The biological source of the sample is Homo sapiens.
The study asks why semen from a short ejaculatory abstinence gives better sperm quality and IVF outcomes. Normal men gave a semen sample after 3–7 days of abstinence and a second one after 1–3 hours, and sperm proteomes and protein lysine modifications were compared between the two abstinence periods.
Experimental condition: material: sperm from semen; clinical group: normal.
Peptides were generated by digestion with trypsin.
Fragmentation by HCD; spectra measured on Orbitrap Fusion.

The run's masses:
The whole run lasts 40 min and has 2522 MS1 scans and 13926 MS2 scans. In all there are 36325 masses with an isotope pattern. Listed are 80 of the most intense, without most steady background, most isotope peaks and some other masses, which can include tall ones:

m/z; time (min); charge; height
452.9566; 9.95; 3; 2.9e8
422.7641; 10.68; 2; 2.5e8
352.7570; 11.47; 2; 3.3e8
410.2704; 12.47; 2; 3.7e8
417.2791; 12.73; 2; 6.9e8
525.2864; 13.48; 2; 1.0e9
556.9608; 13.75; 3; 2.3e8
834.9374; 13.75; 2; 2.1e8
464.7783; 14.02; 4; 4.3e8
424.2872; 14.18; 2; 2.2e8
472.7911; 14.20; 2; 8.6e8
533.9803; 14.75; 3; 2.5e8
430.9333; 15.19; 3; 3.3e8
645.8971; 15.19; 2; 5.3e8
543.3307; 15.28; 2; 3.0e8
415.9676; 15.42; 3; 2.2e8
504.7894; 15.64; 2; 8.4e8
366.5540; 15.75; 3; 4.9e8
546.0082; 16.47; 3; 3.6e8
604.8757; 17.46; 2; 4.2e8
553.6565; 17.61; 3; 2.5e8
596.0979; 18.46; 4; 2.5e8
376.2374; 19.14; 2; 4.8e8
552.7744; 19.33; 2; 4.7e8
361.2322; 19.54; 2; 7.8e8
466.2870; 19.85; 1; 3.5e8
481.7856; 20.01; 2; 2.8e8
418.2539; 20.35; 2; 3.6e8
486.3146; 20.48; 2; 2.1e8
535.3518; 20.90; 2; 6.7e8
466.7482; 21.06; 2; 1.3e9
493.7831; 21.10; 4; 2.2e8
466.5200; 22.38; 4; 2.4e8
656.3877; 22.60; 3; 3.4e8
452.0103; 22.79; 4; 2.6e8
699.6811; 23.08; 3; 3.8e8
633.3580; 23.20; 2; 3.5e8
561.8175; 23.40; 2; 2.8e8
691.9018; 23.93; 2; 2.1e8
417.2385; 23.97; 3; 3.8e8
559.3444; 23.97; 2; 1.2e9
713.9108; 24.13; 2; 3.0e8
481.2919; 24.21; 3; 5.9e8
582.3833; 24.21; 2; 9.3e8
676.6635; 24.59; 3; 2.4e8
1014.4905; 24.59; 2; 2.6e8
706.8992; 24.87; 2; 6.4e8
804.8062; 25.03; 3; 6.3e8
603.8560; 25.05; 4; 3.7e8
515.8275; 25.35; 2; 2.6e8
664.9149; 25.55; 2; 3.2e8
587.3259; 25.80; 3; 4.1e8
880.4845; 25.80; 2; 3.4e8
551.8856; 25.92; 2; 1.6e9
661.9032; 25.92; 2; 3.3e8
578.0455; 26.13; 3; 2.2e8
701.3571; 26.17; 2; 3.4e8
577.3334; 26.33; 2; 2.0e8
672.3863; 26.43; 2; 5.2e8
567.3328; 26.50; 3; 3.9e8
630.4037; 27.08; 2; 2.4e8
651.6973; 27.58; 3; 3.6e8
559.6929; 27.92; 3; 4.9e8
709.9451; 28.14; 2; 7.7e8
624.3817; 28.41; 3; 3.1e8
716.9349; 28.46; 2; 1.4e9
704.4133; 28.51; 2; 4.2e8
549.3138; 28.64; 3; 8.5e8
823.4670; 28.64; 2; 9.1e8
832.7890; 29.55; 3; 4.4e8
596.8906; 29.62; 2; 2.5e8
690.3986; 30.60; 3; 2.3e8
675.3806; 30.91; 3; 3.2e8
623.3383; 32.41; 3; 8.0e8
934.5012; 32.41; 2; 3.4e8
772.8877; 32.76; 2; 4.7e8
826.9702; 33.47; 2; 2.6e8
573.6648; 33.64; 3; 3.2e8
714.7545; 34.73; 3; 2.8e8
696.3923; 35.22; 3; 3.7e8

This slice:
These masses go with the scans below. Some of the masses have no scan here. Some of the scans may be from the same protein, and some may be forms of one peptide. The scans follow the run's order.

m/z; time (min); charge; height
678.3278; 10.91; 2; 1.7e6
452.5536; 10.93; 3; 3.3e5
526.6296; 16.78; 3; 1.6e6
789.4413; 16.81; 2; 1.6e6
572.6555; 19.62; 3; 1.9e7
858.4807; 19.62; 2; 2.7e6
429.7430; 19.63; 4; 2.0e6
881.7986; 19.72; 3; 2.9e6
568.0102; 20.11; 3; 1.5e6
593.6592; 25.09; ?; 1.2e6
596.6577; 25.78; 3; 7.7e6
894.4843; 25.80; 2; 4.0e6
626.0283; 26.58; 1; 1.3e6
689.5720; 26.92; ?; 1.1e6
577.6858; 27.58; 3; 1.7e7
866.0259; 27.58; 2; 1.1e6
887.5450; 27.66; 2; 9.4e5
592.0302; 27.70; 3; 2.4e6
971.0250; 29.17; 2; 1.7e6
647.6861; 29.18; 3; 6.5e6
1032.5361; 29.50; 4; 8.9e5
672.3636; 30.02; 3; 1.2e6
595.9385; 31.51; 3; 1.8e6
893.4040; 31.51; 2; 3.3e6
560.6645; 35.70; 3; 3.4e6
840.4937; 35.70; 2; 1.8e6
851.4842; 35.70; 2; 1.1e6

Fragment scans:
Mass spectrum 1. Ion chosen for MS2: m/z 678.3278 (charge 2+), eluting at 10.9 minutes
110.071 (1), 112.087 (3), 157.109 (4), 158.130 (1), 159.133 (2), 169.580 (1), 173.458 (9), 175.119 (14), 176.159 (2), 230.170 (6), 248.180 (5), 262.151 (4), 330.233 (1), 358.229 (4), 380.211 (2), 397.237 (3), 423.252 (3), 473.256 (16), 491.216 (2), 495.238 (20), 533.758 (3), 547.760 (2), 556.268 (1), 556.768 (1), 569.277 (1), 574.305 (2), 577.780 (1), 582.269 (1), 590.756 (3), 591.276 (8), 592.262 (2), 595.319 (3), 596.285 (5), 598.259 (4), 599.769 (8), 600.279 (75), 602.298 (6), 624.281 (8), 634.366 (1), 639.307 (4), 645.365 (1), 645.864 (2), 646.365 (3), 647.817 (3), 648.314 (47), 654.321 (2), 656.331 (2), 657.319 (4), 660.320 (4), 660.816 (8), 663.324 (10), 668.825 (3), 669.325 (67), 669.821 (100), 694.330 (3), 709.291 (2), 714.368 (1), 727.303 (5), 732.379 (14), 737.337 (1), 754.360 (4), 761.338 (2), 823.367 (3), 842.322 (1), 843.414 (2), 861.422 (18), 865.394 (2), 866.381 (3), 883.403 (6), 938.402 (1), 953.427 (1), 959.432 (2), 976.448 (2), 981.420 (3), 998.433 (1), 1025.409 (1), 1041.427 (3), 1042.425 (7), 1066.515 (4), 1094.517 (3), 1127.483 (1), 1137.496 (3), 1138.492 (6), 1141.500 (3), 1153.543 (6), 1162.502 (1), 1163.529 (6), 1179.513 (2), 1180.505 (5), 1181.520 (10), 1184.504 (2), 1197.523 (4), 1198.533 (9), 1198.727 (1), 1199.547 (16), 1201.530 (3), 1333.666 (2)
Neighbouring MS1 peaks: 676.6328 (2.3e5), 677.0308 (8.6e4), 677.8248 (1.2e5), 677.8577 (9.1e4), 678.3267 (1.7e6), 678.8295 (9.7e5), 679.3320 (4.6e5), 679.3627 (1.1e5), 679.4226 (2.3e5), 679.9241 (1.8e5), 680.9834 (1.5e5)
Best match: (+229.16)-QDEHGYISR with a sodium ion in place of a proton (+21.982 Da) (unlocalised) - 0.90
Protein: Heat shock protein beta-1 (HSPB1, P04792)
Fragment annotation:
ion	m/z
imm H	110.071
imm R-NH3	112.087
y1-H2O	157.109
y1	175.119
tag ion	230.170
y2	262.151
a1	330.233
b1	358.229
b6 2+	491.216
b2	495.238
b7 2+	547.760
b8-H2O 2+	582.269
b8 2+	591.276
y5	595.319
a3	596.285
b3	624.281
precursor-H2O 2+	669.325
precursor-NH3 2+	669.821
y6-H2O	714.368
y6	732.379
b4	761.338
y7-H2O	843.414
y7	861.422
a6	953.427
b6	981.420
y8	998.433
a7	1066.515
b7	1094.517
b8-H2O	1163.529

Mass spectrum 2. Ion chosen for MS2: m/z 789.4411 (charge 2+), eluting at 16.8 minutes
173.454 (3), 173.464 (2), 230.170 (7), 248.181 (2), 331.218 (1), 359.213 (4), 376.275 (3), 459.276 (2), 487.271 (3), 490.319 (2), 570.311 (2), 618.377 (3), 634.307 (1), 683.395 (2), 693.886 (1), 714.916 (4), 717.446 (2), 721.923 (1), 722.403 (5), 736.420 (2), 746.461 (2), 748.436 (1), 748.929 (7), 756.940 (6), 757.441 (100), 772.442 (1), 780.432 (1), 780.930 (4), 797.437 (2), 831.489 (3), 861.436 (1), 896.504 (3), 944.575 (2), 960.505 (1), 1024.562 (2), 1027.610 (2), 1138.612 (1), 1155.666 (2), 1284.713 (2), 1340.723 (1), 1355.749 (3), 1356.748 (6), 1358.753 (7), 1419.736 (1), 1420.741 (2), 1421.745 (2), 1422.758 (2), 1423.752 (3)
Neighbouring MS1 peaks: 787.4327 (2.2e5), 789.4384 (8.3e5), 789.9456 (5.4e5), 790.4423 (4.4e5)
Best match: (+229.16)-EQM(+15.99)LNVQNK(+229.16) - 0.98
Protein: Tubulin beta-4B chain (TUBB4B, P68371) (or a close relative)
Fragment annotation:
ion	m/z
tag ion	230.170
a1	331.218
b1	359.213
y1	376.275
a2	459.276
b2	487.271
y2	490.319
b3-CH4SO	570.311
y3	618.377
b3	634.307
b4-CH4SO	683.395
y4	717.446
precursor-CH4SO 2+	757.441
precursor-H2O 2+	780.432
precursor-NH3 2+	780.930
b5-CH4SO	797.437
y5	831.489
b5	861.436
b6-CH4SO	896.504
y6	944.575
b6	960.505
b7-CH4SO	1024.562
y7-CH4SO	1027.610
b8-CH4SO	1138.612
y8-CH4SO	1155.666

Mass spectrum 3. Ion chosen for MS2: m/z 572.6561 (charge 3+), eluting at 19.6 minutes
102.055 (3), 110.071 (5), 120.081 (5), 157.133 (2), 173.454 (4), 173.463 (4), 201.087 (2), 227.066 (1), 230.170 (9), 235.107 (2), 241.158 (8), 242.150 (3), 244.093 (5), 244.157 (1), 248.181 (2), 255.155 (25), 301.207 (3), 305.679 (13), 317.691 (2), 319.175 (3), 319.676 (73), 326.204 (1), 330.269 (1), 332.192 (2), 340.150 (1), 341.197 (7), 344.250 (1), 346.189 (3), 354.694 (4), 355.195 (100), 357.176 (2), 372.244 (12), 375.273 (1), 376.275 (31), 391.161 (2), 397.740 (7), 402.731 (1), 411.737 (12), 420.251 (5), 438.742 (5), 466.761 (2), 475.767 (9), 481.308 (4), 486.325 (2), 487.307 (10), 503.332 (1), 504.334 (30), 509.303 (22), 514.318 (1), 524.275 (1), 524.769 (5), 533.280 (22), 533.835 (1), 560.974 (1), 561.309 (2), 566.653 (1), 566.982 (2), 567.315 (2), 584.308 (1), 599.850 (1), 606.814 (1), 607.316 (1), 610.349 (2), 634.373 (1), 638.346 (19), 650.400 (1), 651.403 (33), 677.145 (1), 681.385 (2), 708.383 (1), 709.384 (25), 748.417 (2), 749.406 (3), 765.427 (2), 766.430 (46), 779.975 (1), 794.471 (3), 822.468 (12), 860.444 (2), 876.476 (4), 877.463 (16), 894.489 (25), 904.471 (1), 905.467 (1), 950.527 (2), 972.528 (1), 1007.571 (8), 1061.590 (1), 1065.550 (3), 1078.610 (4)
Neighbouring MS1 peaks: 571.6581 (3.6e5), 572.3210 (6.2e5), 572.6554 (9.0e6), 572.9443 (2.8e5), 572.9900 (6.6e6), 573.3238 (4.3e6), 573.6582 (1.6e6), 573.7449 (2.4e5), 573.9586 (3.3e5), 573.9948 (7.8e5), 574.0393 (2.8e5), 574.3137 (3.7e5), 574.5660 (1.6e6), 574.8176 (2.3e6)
Best match: (+229.16)-AAHEALQDFQK(+229.16) - 0.99
Protein: Dynein axonemal heavy chain 8 (DNAH8, Q96JB1)
Fragment annotation:
ion	m/z
imm E	102.055
imm H	110.071
imm F	120.081
EA internal	201.087
tag ion	230.170
LQ internal	242.150
QD internal	244.093
y2-NH3 2+	244.157
b3 2+	255.155
b1	301.207
y3-NH3 2+	317.691
b4 2+	319.676
y3 2+	326.204
a2	344.250
b5-H2O 2+	346.189
b5 2+	355.195
LQD internal	357.176
b2	372.244
y1	376.275
QDF internal	391.161
b6-H2O 2+	402.731
b6 2+	411.737
y5-H2O 2+	438.742
b7-H2O 2+	466.761
b7 2+	475.767
a3	481.308
y2-H2O	486.325
y2-NH3	487.307
y2	504.334
b3	509.303
b8-H2O 2+	524.275
b8-NH3 2+	524.769
b8 2+	533.280
precursor-H2O 3+	566.653
precursor-NH3 3+	566.982
precursor-NH3 3+ isotope	567.315
b9 2+	606.814
b9 2+ isotope	607.316
a4	610.349
y3-NH3	634.373
b4	638.346
y3	651.403
a5	681.385
y10 2+	708.383
b5	709.384
y4-H2O	748.417
y4-NH3	749.406
y4	766.430
a6	794.471
b6	822.468
y5-H2O	876.476
y5-NH3	877.463
y5	894.489
b7	950.527
y6	1007.571
y7-NH3	1061.590
b8	1065.550
y7	1078.610

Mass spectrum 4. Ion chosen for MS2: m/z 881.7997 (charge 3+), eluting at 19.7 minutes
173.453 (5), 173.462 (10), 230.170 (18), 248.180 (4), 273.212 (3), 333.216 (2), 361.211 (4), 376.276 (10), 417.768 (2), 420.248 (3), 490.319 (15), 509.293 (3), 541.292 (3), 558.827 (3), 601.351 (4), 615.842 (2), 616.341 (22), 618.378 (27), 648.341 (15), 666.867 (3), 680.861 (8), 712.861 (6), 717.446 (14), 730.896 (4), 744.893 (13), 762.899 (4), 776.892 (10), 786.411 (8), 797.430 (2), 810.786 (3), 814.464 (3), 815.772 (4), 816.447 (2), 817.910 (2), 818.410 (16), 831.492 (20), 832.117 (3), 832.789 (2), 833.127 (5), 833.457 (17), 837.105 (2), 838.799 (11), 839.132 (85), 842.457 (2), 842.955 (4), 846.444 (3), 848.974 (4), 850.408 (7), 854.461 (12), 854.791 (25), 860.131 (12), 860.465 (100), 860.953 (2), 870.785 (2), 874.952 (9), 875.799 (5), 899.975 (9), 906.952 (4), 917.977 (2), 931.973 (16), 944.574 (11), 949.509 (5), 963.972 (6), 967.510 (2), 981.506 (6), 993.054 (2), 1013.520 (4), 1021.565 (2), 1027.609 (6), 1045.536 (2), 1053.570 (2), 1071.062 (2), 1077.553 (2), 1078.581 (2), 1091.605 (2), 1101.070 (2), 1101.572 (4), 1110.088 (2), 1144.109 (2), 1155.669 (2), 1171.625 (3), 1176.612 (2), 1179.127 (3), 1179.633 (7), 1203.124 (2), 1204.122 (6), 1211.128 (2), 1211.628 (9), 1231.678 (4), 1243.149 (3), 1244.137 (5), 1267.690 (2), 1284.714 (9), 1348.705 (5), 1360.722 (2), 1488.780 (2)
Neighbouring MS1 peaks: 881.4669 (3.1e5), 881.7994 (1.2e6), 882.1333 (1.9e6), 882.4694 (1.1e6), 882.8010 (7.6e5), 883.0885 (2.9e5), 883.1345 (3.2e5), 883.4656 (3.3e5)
Relative to scan 2, this peptide measures about 1065.51 Da heavier. Shared peaks include that scan's y1, y2, y3, y4, y5 and y6.
Best match: (+229.16)-MSM(+15.99)K(+229.16)EVDEQM(+15.99)LNVQNK(+229.16) - 0.85; (+229.16)-M(+15.99)SMK(+229.16)EVDEQM(+15.99)LNVQNK(+229.16) - 0.15
Localization is not certain.
Protein: Tubulin beta-4B chain (TUBB4B, P68371) (or a close relative)
Fragment annotation (top candidate):
ion	m/z
tag ion	230.170
a1	333.216
b1	361.211
y1	376.276
a2	420.248
y2	490.319
b5 2+	541.292
y3-NH3	601.351
y3	618.378
b7 2+	648.341
b8 2+	712.861
y4	717.446
b9 2+	776.892
y5-NH3	814.464
y5	831.492
b10 2+	850.408
precursor-CH4SO 3+	860.465
precursor-H2O 3+	875.799
b11 2+	906.952
y6	944.574
b12 2+	963.972
y7-CH4SO	1027.609
y7	1091.605
y8-CH4SO	1155.669
b7-CH4SO	1231.678
y9-CH4SO	1284.714
y9	1348.705
b8-CH4SO	1360.722
b9-CH4SO	1488.780

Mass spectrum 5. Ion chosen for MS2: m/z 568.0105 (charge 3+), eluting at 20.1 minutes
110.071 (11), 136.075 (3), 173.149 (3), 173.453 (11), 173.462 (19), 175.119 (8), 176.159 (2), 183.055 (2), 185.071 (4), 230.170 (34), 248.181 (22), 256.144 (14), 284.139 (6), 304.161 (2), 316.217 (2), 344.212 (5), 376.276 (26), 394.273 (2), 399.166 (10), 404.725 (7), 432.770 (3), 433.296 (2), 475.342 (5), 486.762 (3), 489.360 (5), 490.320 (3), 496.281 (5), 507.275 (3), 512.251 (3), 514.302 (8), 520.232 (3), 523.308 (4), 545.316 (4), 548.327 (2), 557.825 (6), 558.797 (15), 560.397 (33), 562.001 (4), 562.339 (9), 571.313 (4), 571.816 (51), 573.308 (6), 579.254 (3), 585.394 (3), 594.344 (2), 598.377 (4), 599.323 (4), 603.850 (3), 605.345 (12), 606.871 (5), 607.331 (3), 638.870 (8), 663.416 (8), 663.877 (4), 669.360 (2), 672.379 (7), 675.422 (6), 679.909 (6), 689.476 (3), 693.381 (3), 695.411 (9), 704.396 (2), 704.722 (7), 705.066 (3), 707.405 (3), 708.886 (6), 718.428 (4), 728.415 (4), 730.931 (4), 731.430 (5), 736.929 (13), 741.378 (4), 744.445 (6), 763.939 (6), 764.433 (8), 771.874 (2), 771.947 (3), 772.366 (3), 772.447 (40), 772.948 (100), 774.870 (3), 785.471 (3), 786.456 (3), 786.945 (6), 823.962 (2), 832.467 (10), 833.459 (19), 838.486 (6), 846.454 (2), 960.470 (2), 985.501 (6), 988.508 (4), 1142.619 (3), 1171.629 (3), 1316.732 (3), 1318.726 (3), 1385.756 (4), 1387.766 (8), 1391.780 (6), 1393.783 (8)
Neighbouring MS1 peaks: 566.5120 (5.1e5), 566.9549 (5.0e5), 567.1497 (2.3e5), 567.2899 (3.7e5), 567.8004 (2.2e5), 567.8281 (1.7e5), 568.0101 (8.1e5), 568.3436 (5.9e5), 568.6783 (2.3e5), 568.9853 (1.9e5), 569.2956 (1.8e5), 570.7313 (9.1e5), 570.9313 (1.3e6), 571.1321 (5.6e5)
Best match: (+229.16)-NYK(+229.16)YDALK(+229.16) - 0.99
Protein: UPF0538 protein C2orf76 (C2orf76, Q3KRA6)
Fragment annotation:
ion	m/z
imm Y	136.075
tag ion	230.170
a1	316.217
b1	344.212
y1	376.276
b3 2+	432.770
y2	489.360
b2	507.275
b4 2+	514.302
y3	560.397
precursor-H2O 3+	562.001
precursor-NH3 3+	562.339
b5 2+	571.816
y6 2+	598.377
b6 2+	607.331
b7 2+	663.877
y4	675.422
y7 2+	679.909
y5	838.486
b5	1142.619

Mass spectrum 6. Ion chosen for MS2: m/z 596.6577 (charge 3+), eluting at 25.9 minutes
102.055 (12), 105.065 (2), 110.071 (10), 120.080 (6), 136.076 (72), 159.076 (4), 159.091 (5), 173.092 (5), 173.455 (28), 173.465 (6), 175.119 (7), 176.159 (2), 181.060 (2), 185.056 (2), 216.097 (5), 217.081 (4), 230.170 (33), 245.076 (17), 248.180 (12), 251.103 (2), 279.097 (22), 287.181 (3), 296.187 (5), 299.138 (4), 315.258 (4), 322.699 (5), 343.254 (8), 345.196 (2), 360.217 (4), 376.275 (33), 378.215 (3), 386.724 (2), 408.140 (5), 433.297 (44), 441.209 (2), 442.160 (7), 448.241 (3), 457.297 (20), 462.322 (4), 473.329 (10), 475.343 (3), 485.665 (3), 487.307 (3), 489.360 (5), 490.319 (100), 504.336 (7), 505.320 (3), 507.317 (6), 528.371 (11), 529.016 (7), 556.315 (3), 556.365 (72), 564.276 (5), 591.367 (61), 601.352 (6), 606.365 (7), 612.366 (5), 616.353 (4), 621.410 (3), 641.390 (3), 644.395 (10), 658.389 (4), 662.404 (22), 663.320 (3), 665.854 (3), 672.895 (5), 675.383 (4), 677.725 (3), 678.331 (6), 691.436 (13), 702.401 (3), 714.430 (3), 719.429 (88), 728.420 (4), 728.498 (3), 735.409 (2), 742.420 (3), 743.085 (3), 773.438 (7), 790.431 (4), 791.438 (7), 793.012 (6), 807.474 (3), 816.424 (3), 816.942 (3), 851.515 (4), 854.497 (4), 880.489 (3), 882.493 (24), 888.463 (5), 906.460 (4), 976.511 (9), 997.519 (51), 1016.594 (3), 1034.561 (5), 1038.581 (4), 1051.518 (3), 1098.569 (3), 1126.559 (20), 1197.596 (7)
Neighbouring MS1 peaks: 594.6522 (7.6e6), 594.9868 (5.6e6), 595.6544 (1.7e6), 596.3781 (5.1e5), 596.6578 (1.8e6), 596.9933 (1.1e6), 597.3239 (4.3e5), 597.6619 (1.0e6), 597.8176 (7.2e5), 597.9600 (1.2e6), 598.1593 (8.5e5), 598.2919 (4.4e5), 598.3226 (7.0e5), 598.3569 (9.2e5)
Best match: (+229.16)-INVYYN(+0.98)EATGGK(+229.16) - 0.99
Protein: Tubulin beta-4B chain (TUBB4B, P68371)
Fragment annotation:
ion	m/z
imm E	102.055
imm Y	136.076
TG internal	159.076
AT internal	173.092
TGG internal	216.097
N(+0.98)E-CO internal	217.081
tag ion	230.170
N(+0.98)E internal	245.076
YN(+0.98)-CO internal	251.103
YN(+0.98) internal	279.097
y4-H2O 2+	287.181
y4 2+	296.187
a1	315.258
y5-H2O 2+	322.699
b1	343.254
y1	376.275
YN(+0.98)E internal	408.140
y2	433.297
YYN(+0.98) internal	442.160
b2	457.297
y3	490.319
a3	528.371
b3	556.365
y4	591.367
y5-H2O	644.395
y5	662.404
a4	691.436
b4-NH3	702.401
b4	719.429
y6-H2O	773.438
y6	791.438
a5	854.497
b5	882.493
y7-H2O	888.463
b6	997.519
y8-H2O	1051.518
a7	1098.569
b7	1126.559
b8	1197.596

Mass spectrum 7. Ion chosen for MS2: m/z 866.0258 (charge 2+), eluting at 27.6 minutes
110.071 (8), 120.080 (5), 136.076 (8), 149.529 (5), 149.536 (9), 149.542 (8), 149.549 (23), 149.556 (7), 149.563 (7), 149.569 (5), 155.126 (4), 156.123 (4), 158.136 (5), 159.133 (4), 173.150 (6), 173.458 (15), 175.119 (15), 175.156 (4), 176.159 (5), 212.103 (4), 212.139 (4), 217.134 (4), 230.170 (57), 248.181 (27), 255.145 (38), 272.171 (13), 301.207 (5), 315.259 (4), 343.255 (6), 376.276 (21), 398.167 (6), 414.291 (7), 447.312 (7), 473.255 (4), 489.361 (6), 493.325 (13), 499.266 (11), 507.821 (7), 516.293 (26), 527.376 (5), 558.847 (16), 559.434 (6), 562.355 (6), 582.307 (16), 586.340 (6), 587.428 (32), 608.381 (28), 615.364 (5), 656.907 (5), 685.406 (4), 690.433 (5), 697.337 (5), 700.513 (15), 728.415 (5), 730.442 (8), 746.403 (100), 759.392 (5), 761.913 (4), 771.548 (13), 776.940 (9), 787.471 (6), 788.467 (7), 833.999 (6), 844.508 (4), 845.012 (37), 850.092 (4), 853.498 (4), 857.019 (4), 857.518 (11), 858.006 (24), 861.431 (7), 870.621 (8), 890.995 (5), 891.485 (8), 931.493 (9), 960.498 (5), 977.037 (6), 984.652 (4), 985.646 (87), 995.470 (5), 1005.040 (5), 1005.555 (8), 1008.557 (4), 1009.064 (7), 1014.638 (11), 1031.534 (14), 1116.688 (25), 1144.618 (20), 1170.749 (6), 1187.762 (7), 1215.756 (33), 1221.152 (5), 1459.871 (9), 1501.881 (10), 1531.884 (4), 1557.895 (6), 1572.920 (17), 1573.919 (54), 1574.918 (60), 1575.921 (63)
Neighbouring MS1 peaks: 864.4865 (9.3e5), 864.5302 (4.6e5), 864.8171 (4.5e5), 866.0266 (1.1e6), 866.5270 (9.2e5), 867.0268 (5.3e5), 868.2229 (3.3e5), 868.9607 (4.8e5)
Best match: (+229.16)-K(+229.16)LAVN(+0.98)MVPFPR - 0.99
Protein: Tubulin beta-4B chain (TUBB4B, P68371) (or a close relative)
Fragment annotation:
ion	m/z
imm F	120.080
y1	175.119
tag ion	230.170
y2-NH3	255.145
y2	272.171
b5 2+	493.325
y4-NH3	499.266
y4	516.293
b6 2+	558.847
a1	559.434
b1	587.428
b7 2+	608.381
y5	615.364
b8 2+	656.907
b2	700.513
b9 2+	730.442
y6	746.403
b3	771.548
precursor-H2O 2+	857.019
precursor-NH3 2+	857.518
y7	861.431
b4	870.621
y8	960.498
b5	985.646
y9	1031.534
b6	1116.688
y10	1144.618
a7	1187.762
b7	1215.756
b9	1459.871

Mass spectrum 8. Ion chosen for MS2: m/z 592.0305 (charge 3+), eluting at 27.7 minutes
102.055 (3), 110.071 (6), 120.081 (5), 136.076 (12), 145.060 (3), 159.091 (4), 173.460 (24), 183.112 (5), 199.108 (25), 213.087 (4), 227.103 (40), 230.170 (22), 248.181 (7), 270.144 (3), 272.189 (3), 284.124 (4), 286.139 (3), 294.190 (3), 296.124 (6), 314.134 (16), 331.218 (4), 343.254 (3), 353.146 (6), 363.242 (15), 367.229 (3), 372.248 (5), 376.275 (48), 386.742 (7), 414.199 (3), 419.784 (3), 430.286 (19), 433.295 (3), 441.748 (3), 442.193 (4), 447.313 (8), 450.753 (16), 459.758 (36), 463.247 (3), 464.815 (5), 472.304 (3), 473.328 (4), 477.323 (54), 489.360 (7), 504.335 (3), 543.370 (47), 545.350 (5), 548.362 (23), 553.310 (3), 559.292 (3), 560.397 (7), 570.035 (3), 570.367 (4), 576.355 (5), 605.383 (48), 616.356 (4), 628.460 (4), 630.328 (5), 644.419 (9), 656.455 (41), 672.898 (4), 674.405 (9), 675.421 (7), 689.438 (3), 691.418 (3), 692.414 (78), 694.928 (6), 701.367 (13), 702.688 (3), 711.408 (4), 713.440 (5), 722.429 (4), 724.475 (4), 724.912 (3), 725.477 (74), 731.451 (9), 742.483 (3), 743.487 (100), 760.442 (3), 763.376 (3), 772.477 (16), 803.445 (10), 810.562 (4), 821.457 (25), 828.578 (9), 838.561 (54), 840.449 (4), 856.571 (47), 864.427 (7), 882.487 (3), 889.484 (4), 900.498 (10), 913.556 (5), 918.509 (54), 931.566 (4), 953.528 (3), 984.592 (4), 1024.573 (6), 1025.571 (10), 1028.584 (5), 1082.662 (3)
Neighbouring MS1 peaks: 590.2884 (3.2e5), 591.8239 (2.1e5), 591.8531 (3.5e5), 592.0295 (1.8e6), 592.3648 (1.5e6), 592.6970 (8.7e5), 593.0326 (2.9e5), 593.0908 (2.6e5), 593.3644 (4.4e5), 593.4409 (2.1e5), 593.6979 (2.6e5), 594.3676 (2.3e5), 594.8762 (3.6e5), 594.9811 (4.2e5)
Best match: (+229.16)-TVLISLPESGATK(+229.16) - 0.99
Protein: Dynein axonemal heavy chain 8 (DNAH8, Q96JB1)
Fragment annotation:
ion	m/z
imm E	102.055
SG internal	145.060
PE-CO internal	199.108
PE internal	227.103
tag ion	230.170
y4-H2O 2+	294.190
PES-H2O internal	296.124
PES internal	314.134
b1	331.218
y1	376.275
b2	430.286
PESGA internal	442.193
y7-H2O 2+	450.753
y7 2+	459.758
y2	477.323
b3	543.370
y3	548.362
y4	605.383
y10 2+	616.356
a4	628.460
b4	656.455
y11 2+	672.898
y5-H2O	674.405
y5	692.414
y12 2+	722.429
b5-H2O	725.477
b5	743.487
y6-H2O	803.445
y6	821.457
a6	828.578
b6-H2O	838.561
b6	856.571
y7-H2O	900.498
y7	918.509
b8	1082.662
Likely interfering peptide: (+229.16)-DVDAAYLNK(+229.16)VELEAK(+229.16) (4+, m/z 592.10): y2 447.313, b3 559.292, y3 576.355, b4 630.328, y4 689.438, b5 701.367, b6 864.427

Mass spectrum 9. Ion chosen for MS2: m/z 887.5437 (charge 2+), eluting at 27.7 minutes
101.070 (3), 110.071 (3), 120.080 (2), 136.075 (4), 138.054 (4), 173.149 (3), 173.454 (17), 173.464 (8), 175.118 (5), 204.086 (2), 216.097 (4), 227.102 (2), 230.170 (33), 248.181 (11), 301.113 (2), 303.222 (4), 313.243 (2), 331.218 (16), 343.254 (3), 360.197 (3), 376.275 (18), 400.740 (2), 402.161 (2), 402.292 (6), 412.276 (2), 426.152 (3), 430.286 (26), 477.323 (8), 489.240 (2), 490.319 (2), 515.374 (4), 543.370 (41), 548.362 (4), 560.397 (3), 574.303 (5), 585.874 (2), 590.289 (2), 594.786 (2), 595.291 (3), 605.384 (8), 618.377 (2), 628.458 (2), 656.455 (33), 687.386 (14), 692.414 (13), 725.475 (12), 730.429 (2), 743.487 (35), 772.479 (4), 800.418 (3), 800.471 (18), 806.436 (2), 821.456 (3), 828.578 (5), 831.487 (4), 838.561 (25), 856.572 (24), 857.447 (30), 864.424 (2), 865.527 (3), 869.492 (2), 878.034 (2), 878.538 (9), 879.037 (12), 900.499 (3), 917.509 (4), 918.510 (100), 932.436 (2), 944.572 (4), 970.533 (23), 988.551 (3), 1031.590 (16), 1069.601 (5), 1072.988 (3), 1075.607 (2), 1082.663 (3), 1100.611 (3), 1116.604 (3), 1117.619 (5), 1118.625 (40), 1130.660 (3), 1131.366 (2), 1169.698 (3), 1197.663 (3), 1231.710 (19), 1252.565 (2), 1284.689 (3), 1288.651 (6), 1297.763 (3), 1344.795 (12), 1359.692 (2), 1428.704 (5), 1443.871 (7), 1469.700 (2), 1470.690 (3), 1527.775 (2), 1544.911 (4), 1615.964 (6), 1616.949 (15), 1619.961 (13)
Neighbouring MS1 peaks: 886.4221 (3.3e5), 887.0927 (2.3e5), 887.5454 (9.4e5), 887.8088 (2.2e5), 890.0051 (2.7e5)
The same neutral mass as scan 8, in a different charge state and at about the same time. Recurring here: that scan's b8, y1, y2, y3, y4, y5, y6 and y7.
Best match: (+229.16)-TVLISLPESGATK(+229.16) - 0.99
Protein: Dynein axonemal heavy chain 8 (DNAH8, Q96JB1)
Fragment annotation:
ion	m/z
SGA internal	216.097
PE internal	227.102
tag ion	230.170
a1	303.222
b1	331.218
y1	376.275
a2	402.292
b2-H2O	412.276
b2	430.286
y2	477.323
a3	515.374
b3	543.370
y3	548.362
y4	605.384
a4	628.458
b4	656.455
y5	692.414
b5-H2O	725.475
b5	743.487
y6	821.456
a6	828.578
b6-H2O	838.561
b6	856.572
precursor-H2O 2+	878.538
precursor-H2O 2+ isotope	879.037
y7-H2O	900.499
y7	918.510
y8	1031.590
b8	1082.663
y9-H2O	1100.611
y9	1118.625
b9	1169.698
y10	1231.710
b11	1297.763
y11	1344.795
y12	1443.871

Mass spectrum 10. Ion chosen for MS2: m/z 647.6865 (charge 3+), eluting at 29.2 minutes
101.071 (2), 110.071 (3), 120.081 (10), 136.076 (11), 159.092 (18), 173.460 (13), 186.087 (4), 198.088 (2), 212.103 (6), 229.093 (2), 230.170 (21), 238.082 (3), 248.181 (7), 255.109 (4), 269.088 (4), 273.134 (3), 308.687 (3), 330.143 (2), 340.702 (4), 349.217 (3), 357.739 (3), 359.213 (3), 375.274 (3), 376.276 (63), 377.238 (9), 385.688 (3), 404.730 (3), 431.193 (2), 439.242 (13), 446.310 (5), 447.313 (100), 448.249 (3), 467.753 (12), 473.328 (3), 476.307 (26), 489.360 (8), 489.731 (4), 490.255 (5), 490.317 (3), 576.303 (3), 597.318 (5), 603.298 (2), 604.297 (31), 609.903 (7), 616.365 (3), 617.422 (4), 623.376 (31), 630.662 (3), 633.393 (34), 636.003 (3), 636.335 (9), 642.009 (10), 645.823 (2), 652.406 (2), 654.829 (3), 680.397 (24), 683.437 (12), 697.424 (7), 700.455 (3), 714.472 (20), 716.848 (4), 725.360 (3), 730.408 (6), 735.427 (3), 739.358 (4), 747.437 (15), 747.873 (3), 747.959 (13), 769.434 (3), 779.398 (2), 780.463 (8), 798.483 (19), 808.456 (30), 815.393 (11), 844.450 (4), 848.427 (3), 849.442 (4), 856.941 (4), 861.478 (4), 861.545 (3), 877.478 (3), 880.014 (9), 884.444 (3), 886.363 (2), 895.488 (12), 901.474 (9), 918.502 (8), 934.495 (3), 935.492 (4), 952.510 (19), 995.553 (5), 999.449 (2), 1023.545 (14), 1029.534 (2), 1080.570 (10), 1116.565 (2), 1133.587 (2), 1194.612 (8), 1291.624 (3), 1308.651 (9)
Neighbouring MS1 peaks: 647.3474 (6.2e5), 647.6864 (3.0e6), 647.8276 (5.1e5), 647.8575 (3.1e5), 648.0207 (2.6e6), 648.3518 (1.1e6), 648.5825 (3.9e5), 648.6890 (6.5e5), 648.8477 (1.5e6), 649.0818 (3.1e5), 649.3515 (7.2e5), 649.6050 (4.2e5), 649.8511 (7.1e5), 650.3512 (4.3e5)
Best match: (+229.16)-FVFGQSGAGNNWAK(+229.16) - 0.99
Protein: Tubulin beta-4B chain (TUBB4B, P68371) (or a close relative)
Fragment annotation:
ion	m/z
imm Q	101.071
imm F	120.081
imm W	159.092
GQ internal	186.087
NN internal	229.093
tag ion	230.170
y3-NH3 2+	308.687
GQSG internal	330.143
y1	376.276
b1	377.238
y2	447.313
b2	476.307
y3-NH3	616.365
b3	623.376
y3	633.393
precursor-NH3 3+	642.009
a4	652.406
b4	680.397
y4-NH3	730.408
y4	747.437
a5	780.463
b5	808.456
y5-NH3	844.450
y5	861.478
b6-H2O	877.478
b6	895.488
y6-NH3	901.474
y6	918.502
b7-H2O	934.495
b7-NH3	935.492
b7	952.510
a8	995.553
b8	1023.545
y8-NH3	1029.534
b9	1080.570
y9-NH3	1116.565
y9	1133.587
b10	1194.612
b11-NH3	1291.624
b11	1308.651

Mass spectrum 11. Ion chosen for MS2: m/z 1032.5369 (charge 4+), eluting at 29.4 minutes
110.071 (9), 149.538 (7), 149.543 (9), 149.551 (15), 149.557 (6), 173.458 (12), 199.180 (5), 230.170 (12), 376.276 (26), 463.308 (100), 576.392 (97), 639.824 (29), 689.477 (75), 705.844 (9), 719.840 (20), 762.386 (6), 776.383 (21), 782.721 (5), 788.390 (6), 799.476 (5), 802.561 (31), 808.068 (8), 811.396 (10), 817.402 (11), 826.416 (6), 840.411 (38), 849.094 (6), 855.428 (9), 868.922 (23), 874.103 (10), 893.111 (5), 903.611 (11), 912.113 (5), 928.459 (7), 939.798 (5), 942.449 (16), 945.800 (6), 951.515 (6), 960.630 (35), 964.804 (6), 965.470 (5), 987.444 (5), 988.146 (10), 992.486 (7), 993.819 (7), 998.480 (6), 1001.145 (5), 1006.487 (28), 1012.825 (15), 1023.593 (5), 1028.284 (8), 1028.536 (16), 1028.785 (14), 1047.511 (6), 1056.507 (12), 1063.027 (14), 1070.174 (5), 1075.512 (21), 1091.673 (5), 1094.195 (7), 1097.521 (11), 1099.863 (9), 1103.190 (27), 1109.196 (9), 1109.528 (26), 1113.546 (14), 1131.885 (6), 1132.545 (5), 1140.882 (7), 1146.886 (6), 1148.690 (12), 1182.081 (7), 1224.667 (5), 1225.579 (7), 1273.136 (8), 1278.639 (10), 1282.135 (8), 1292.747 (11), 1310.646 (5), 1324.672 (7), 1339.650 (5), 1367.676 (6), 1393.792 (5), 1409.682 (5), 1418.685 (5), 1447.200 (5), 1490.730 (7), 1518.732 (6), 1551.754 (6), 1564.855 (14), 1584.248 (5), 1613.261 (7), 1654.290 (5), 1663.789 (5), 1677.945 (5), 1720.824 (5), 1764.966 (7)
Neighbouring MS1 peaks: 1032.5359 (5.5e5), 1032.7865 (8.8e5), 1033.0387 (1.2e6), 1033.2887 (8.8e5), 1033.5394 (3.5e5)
Best match: (+229.16)-K(+229.16)EAESC(+57.02)DC(+57.02)LQGFQLTHSLGGGTGSGMGTLLISK(+229.16) - 0.70; (+229.16)-K(+229.16)EAESC(+57.02)DC(+57.02)LQGFQLTHSLGGGTGSGMGTLLLSK(+229.16) - 0.25
Leucine and isoleucine cannot be told apart here.
Protein: Tubulin beta-4B chain (TUBB4B, P68371) (or a close relative)
Fragment annotation (top candidate):
ion	m/z
imm H	110.071
tag ion	230.170
y1	376.276
y2	463.308
y3	576.392
b7 2+	639.824
y4	689.477
b8 2+	719.840
b9 2+	776.383
b16 3+	788.390
y5	802.561
b17 3+	817.402
b10 2+	840.411
b11 2+	868.922
b19 3+	874.103
b20 3+	893.111
y6	903.611
b21 3+	912.113
b12 2+	942.449
b22 3+	945.800
y18 2+	951.515
y7	960.630
b23 3+	964.804
b24 3+	993.819
b13 2+	1006.487
b25 3+	1012.825
precursor-NH3 4+	1028.284
precursor-NH3 4+ isotope	1028.536
precursor-NH3 4+ 2nd isotope	1028.785
b26 3+	1056.507
b14 2+	1063.027
b27 3+	1075.512
y8	1091.673
b28 3+	1109.196
b28 3+ isotope	1109.528
b15 2+	1113.546
b29 3+	1146.886
y9	1148.690
b16 2+	1182.081
y23 2+	1224.667
b18-H2O 2+	1273.136
b7	1278.639
b18 2+	1282.135
y11	1292.747
b19 2+	1310.646
b21 2+	1367.676
y12	1393.792
b22-NH3 2+	1409.682
b25 2+	1518.732
b9	1551.754
y15	1564.855
b26 2+	1584.248
b28-H2O 2+	1654.290
y16	1677.945
y17	1764.966

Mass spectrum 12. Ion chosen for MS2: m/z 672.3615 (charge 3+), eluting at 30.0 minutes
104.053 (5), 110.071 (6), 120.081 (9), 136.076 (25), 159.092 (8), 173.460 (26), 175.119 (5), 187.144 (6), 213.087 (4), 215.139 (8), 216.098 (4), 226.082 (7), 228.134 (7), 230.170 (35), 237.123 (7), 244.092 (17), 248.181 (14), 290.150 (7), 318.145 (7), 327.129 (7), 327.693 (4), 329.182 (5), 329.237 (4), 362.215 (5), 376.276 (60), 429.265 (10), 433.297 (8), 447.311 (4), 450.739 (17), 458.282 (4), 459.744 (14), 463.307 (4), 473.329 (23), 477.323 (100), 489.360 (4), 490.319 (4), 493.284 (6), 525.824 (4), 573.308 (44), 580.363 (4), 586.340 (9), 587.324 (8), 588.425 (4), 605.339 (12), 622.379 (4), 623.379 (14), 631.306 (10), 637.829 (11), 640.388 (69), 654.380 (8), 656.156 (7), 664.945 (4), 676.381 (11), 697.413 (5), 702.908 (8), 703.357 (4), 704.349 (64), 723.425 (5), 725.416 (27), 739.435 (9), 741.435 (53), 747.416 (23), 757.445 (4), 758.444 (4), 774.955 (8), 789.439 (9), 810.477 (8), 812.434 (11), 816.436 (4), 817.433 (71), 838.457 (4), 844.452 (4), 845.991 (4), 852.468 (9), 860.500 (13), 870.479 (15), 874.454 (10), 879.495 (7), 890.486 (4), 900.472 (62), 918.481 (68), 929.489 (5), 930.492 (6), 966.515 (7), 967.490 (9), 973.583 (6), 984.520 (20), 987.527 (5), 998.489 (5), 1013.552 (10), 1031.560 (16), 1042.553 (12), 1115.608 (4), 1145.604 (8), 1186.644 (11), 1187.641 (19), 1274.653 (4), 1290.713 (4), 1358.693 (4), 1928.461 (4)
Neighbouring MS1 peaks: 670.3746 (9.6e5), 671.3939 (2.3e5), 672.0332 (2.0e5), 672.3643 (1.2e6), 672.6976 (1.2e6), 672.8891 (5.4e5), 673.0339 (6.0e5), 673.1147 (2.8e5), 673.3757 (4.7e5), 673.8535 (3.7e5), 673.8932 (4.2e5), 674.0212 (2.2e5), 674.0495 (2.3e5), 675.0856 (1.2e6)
Best match: (+229.16)-VEDMLTLNETYTK(+229.16) - 0.90
Protein: Dynein axonemal heavy chain 8 (DNAH8, Q96JB1)
Fragment annotation:
ion	m/z
imm M	104.053
imm Y	136.076
LT-CO internal	187.144
LT internal	215.139
NE-CO internal	216.098
NE-H2O internal	226.082
LN internal	228.134
tag ion	230.170
NE internal	244.092
TLN internal	329.182
b1	329.237
y4-H2O 2+	362.215
y1	376.276
b2	458.282
y2	477.323
b3	573.308
y3-H2O	622.379
y3	640.388
b4	704.349
y4-H2O	723.425
y4	741.435
a5	789.439
b5	817.433
y5-H2O	852.468
y5	870.479
a6	890.486
b6-H2O	900.472
b6	918.481
y6-H2O	966.515
y6-NH3	967.490
y6	984.520
b7-H2O	1013.552
b7	1031.560
b8	1145.604
b9	1274.653

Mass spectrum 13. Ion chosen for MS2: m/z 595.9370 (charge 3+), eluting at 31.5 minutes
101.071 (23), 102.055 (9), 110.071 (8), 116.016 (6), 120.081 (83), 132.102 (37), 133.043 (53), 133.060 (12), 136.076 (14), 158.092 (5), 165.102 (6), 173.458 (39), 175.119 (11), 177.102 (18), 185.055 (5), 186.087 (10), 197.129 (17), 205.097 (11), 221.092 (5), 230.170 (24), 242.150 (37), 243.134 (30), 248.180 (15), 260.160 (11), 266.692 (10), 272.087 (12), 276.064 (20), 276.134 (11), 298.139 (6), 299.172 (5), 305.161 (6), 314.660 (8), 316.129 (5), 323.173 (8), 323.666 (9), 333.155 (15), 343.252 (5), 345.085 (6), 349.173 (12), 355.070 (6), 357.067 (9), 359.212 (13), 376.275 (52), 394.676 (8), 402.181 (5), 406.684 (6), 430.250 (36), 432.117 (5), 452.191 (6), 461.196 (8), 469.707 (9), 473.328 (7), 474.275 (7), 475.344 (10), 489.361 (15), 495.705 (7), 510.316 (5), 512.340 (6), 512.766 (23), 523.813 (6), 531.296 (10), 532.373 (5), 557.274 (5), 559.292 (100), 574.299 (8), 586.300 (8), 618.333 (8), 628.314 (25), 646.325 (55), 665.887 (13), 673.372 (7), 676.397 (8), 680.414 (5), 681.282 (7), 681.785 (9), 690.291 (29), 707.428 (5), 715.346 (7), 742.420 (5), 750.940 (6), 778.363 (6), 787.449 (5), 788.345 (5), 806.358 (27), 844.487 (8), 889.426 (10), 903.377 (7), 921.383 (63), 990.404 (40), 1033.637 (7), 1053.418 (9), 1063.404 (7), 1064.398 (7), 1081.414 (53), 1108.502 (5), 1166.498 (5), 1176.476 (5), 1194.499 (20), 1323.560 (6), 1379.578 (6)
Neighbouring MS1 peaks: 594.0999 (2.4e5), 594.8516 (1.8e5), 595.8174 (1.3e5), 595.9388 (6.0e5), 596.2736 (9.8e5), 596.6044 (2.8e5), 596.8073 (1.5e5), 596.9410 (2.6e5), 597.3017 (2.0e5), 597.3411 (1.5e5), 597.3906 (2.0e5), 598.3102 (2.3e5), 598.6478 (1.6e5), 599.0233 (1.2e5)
Best match: (+229.16)-EAESC(+57.02)DC(+57.02)LQGFQL - 0.99
Protein: Tubulin beta-4B chain (TUBB4B, P68371) (or a close relative)
Fragment annotation:
ion	m/z
imm Q	101.071
imm E	102.055
imm F	120.081
y1	132.102
imm C(cam)	133.043
tag ion	230.170
y2-H2O	242.150
y2-NH3	243.134
y2	260.160
LQG internal	299.172
QGF internal	333.155
b1	359.212
C(+57.02)LQ internal	402.181
b2	430.250
a3	531.296
b3	559.292
a4	618.333
b4-H2O	628.314
b4	646.325
a5	778.363
b5-H2O	788.345
b5	806.358
b6-H2O	903.377
b6	921.383
a7	1053.418
b7-H2O	1063.404
b7	1081.414
a8	1166.498
b8	1194.499
b10	1379.578

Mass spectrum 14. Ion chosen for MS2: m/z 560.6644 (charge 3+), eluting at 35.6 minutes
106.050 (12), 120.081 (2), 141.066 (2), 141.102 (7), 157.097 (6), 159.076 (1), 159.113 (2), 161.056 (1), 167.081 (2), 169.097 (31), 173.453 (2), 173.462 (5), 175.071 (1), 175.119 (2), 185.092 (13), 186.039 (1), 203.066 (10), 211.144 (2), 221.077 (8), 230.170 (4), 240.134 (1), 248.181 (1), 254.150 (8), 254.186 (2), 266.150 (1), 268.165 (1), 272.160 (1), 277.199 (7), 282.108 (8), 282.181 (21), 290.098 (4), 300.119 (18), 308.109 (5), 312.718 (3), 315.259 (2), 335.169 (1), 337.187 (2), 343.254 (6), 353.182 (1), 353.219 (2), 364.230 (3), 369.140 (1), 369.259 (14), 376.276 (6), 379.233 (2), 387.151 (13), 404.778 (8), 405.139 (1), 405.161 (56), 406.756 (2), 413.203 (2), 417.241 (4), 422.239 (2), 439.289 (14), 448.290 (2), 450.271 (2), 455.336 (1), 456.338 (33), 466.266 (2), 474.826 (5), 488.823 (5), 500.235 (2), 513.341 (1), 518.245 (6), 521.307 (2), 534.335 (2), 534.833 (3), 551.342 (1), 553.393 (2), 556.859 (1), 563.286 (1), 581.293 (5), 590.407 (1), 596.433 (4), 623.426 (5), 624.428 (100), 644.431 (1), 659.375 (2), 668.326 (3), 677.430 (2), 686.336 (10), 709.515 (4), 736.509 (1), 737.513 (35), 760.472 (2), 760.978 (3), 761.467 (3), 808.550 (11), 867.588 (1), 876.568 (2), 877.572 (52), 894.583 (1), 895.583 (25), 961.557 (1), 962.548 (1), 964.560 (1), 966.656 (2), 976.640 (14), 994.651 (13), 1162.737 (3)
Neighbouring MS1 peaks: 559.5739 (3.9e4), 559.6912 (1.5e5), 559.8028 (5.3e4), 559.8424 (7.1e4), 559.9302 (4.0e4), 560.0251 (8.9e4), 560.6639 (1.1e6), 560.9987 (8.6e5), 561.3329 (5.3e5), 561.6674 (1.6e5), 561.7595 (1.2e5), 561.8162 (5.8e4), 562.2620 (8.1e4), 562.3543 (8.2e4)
Best match: (+229.16)-LLPALASVPALPSDS - 0.99
Protein: Aminoacylase-1 (ACY1, Q03154)
Fragment annotation:
ion	m/z
y1	106.050
AS-H2O internal	141.066
PA-CO internal	141.102
PS-CO internal	157.097
AS internal	159.076
PS-H2O internal	167.081
PA internal	169.097
PS internal	185.092
y2-H2O	203.066
LP internal	211.144
y2	221.077
tag ion	230.170
LAS-H2O internal	254.150
VPA internal	268.165
LAS internal	272.160
PSD-H2O internal	282.108
LPA internal	282.181
y3-H2O	290.098
PSD internal	300.119
y3	308.109
a1	315.259
b1	343.254
PALA internal	353.219
PALP internal	379.233
y4-H2O	387.151
y4	405.161
LPSD internal	413.203
b2	456.338
PALPS internal	466.266
y5-H2O	500.235
y5	518.245
b3	553.393
PALPSD internal	581.293
a4	596.433
b4	624.428
y7-H2O	668.326
y7	686.336
a5	709.515
b5	737.513
b6	808.550
a7	867.588
b7-H2O	877.572
b7	895.583
a8	966.656
b8-H2O	976.640
b8	994.651
b10	1162.737

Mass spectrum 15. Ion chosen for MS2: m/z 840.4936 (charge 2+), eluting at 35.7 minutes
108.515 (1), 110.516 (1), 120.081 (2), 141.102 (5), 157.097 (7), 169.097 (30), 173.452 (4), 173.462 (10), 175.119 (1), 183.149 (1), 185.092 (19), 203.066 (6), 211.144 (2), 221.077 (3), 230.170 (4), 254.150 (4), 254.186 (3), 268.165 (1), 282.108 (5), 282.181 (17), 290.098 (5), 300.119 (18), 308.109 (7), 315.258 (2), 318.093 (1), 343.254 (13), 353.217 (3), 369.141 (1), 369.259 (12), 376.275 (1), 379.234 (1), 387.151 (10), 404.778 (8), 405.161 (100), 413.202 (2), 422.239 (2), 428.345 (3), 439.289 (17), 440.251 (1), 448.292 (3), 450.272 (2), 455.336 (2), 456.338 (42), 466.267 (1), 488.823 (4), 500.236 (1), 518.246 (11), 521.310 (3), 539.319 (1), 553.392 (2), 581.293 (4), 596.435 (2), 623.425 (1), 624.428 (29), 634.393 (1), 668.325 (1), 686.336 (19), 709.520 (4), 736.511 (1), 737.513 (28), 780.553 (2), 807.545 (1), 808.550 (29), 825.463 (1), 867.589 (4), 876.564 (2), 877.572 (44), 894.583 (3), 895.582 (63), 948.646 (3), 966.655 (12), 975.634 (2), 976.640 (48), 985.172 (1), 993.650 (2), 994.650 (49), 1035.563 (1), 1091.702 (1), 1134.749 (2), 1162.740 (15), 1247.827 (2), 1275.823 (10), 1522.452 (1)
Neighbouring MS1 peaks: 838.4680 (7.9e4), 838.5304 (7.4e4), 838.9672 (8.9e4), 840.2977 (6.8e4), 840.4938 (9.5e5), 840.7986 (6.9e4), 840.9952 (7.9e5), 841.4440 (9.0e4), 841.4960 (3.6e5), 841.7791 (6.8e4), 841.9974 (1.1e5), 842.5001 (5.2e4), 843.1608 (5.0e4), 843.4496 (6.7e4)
The same neutral mass as scan 14, at another charge and at about the same time. The peaks in common include that scan's b7, b8, b10, y2, y3, y4, y5 and y7.
Best match: (+229.16)-LLPALASVPALPSDS - 0.99
Protein: Aminoacylase-1 (ACY1, Q03154)
Fragment annotation:
ion	m/z
PA-CO internal	141.102
PS-CO internal	157.097
PA internal	169.097
LP-CO internal	183.149
PS internal	185.092
y2-H2O	203.066
LP internal	211.144
y2	221.077
tag ion	230.170
VPA internal	268.165
PSD-H2O internal	282.108
LPA internal	282.181
y3-H2O	290.098
PSD internal	300.119
y3	308.109
a1	315.258
b1	343.254
PALA internal	353.217
PALP internal	379.234
y4-H2O	387.151
y4	405.161
LPSD internal	413.202
a2	428.345
PALAS internal	440.251
b2	456.338
PALPS internal	466.267
y5-H2O	500.236
y5	518.246
PALASV internal	539.319
b3	553.392
PALPSD internal	581.293
a4	596.435
b4	624.428
y7-H2O	668.325
y7	686.336
a5	709.520
b5	737.513
a6	780.553
b6	808.550
a7	867.589
b7-H2O	877.572
b7	895.582
a8	966.655
b8-H2O	976.640
b8	994.650
b9	1091.702
a10	1134.749
b10	1162.740
a11	1247.827
b11	1275.823

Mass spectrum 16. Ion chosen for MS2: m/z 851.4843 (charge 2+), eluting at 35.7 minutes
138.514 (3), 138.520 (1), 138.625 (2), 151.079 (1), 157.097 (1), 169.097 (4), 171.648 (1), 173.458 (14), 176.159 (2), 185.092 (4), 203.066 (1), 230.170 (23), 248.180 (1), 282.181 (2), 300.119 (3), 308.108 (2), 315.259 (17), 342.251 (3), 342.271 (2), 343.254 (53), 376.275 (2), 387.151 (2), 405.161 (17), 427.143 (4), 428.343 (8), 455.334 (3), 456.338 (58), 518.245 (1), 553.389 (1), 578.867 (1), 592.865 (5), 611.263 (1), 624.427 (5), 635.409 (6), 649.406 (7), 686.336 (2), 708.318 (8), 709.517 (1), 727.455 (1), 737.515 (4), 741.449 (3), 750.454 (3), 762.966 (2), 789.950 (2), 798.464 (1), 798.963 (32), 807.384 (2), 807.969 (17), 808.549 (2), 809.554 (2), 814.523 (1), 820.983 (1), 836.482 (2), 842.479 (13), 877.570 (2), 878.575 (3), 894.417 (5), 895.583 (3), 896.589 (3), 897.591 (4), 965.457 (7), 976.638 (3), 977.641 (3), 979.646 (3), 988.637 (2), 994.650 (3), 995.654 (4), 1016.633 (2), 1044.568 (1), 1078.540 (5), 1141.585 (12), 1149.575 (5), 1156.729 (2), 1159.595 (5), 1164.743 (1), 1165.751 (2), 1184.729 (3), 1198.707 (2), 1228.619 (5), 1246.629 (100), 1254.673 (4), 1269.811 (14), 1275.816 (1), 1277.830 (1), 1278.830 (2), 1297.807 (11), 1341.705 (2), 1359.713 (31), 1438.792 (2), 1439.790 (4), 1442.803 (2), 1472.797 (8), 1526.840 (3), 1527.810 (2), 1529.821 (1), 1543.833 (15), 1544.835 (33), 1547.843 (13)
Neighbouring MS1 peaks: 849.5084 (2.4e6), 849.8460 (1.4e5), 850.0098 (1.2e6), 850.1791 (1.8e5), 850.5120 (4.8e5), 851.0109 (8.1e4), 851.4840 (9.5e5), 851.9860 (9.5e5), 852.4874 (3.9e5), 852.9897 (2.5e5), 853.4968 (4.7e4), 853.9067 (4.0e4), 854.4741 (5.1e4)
Best match: none found

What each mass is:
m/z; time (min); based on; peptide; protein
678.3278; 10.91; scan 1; (+229.16)-QDEHGYISR plus a sodium ion in place of a proton (+21.982 Da), site not determined; HSPB1
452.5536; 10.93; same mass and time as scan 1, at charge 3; (+229.16)-QDEHGYISR + a sodium ion in place of a proton (+21.982 Da) (site open); HSPB1
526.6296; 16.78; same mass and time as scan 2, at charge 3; (+229.16)-EQM(+15.99)LNVQNK(+229.16); TUBB4B (or a close relative)
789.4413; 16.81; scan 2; (+229.16)-EQM(+15.99)LNVQNK(+229.16); TUBB4B (or a close relative)
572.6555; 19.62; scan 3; (+229.16)-AAHEALQDFQK(+229.16); DNAH8
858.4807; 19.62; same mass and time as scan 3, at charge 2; (+229.16)-AAHEALQDFQK(+229.16); DNAH8
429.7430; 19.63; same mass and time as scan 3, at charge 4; (+229.16)-AAHEALQDFQK(+229.16); DNAH8
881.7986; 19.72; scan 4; (+229.16)-MSM(+15.99)K(+229.16)EVDEQM(+15.99)LNVQNK(+229.16) (site uncertain); TUBB4B (or a close relative)
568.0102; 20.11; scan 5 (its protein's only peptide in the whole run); (+229.16)-NYK(+229.16)YDALK(+229.16); C2orf76 (rests on one peptide)
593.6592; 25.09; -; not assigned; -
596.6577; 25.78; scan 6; (+229.16)-INVYYN(+0.98)EATGGK(+229.16); TUBB4B
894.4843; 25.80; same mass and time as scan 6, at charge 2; (+229.16)-INVYYN(+0.98)EATGGK(+229.16); TUBB4B
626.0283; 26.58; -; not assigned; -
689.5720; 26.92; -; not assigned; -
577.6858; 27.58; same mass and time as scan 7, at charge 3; (+229.16)-K(+229.16)LAVN(+0.98)MVPFPR; TUBB4B (or a close relative)
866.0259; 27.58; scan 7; (+229.16)-K(+229.16)LAVN(+0.98)MVPFPR; TUBB4B (or a close relative)
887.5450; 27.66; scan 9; (+229.16)-TVLISLPESGATK(+229.16); DNAH8
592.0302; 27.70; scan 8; (+229.16)-TVLISLPESGATK(+229.16); DNAH8
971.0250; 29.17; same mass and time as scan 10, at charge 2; (+229.16)-FVFGQSGAGNNWAK(+229.16); TUBB4B (or a close relative)
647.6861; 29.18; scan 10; (+229.16)-FVFGQSGAGNNWAK(+229.16); TUBB4B (or a close relative)
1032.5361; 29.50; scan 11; (+229.16)-K(+229.16)EAESC(+57.02)DC(+57.02)LQGFQLTHSLGGGTGSGMGTLLISK(+229.16) (I or L uncertain); TUBB4B (or a close relative)
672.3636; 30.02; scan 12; (+229.16)-VEDMLTLNETYTK(+229.16); DNAH8
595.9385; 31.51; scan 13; (+229.16)-EAESC(+57.02)DC(+57.02)LQGFQL; TUBB4B (or a close relative)
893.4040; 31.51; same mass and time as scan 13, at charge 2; (+229.16)-EAESC(+57.02)DC(+57.02)LQGFQL; TUBB4B (or a close relative)
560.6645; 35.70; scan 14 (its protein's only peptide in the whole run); (+229.16)-LLPALASVPALPSDS; ACY1 (rests on one peptide)
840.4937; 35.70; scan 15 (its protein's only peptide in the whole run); (+229.16)-LLPALASVPALPSDS; ACY1 (rests on one peptide)
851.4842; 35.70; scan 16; not assigned; -

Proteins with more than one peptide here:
- Scans 2, 4, 6, 7, 10, 11 and 13: 7 peptides of Tubulin beta-4B chain (TUBB4B, P68371). These scans cover residues 47-58, 90-103, 122-154, 252-262 and 321-336 of its 445 residues. 6 of the peptides could also come from a close relative.
- Scans 3, 8, 9 and 12: 3 peptides of Dynein axonemal heavy chain 8 (DNAH8, Q96JB1). These scans cover residues 729-754 and 999-1009 of its 4490 residues.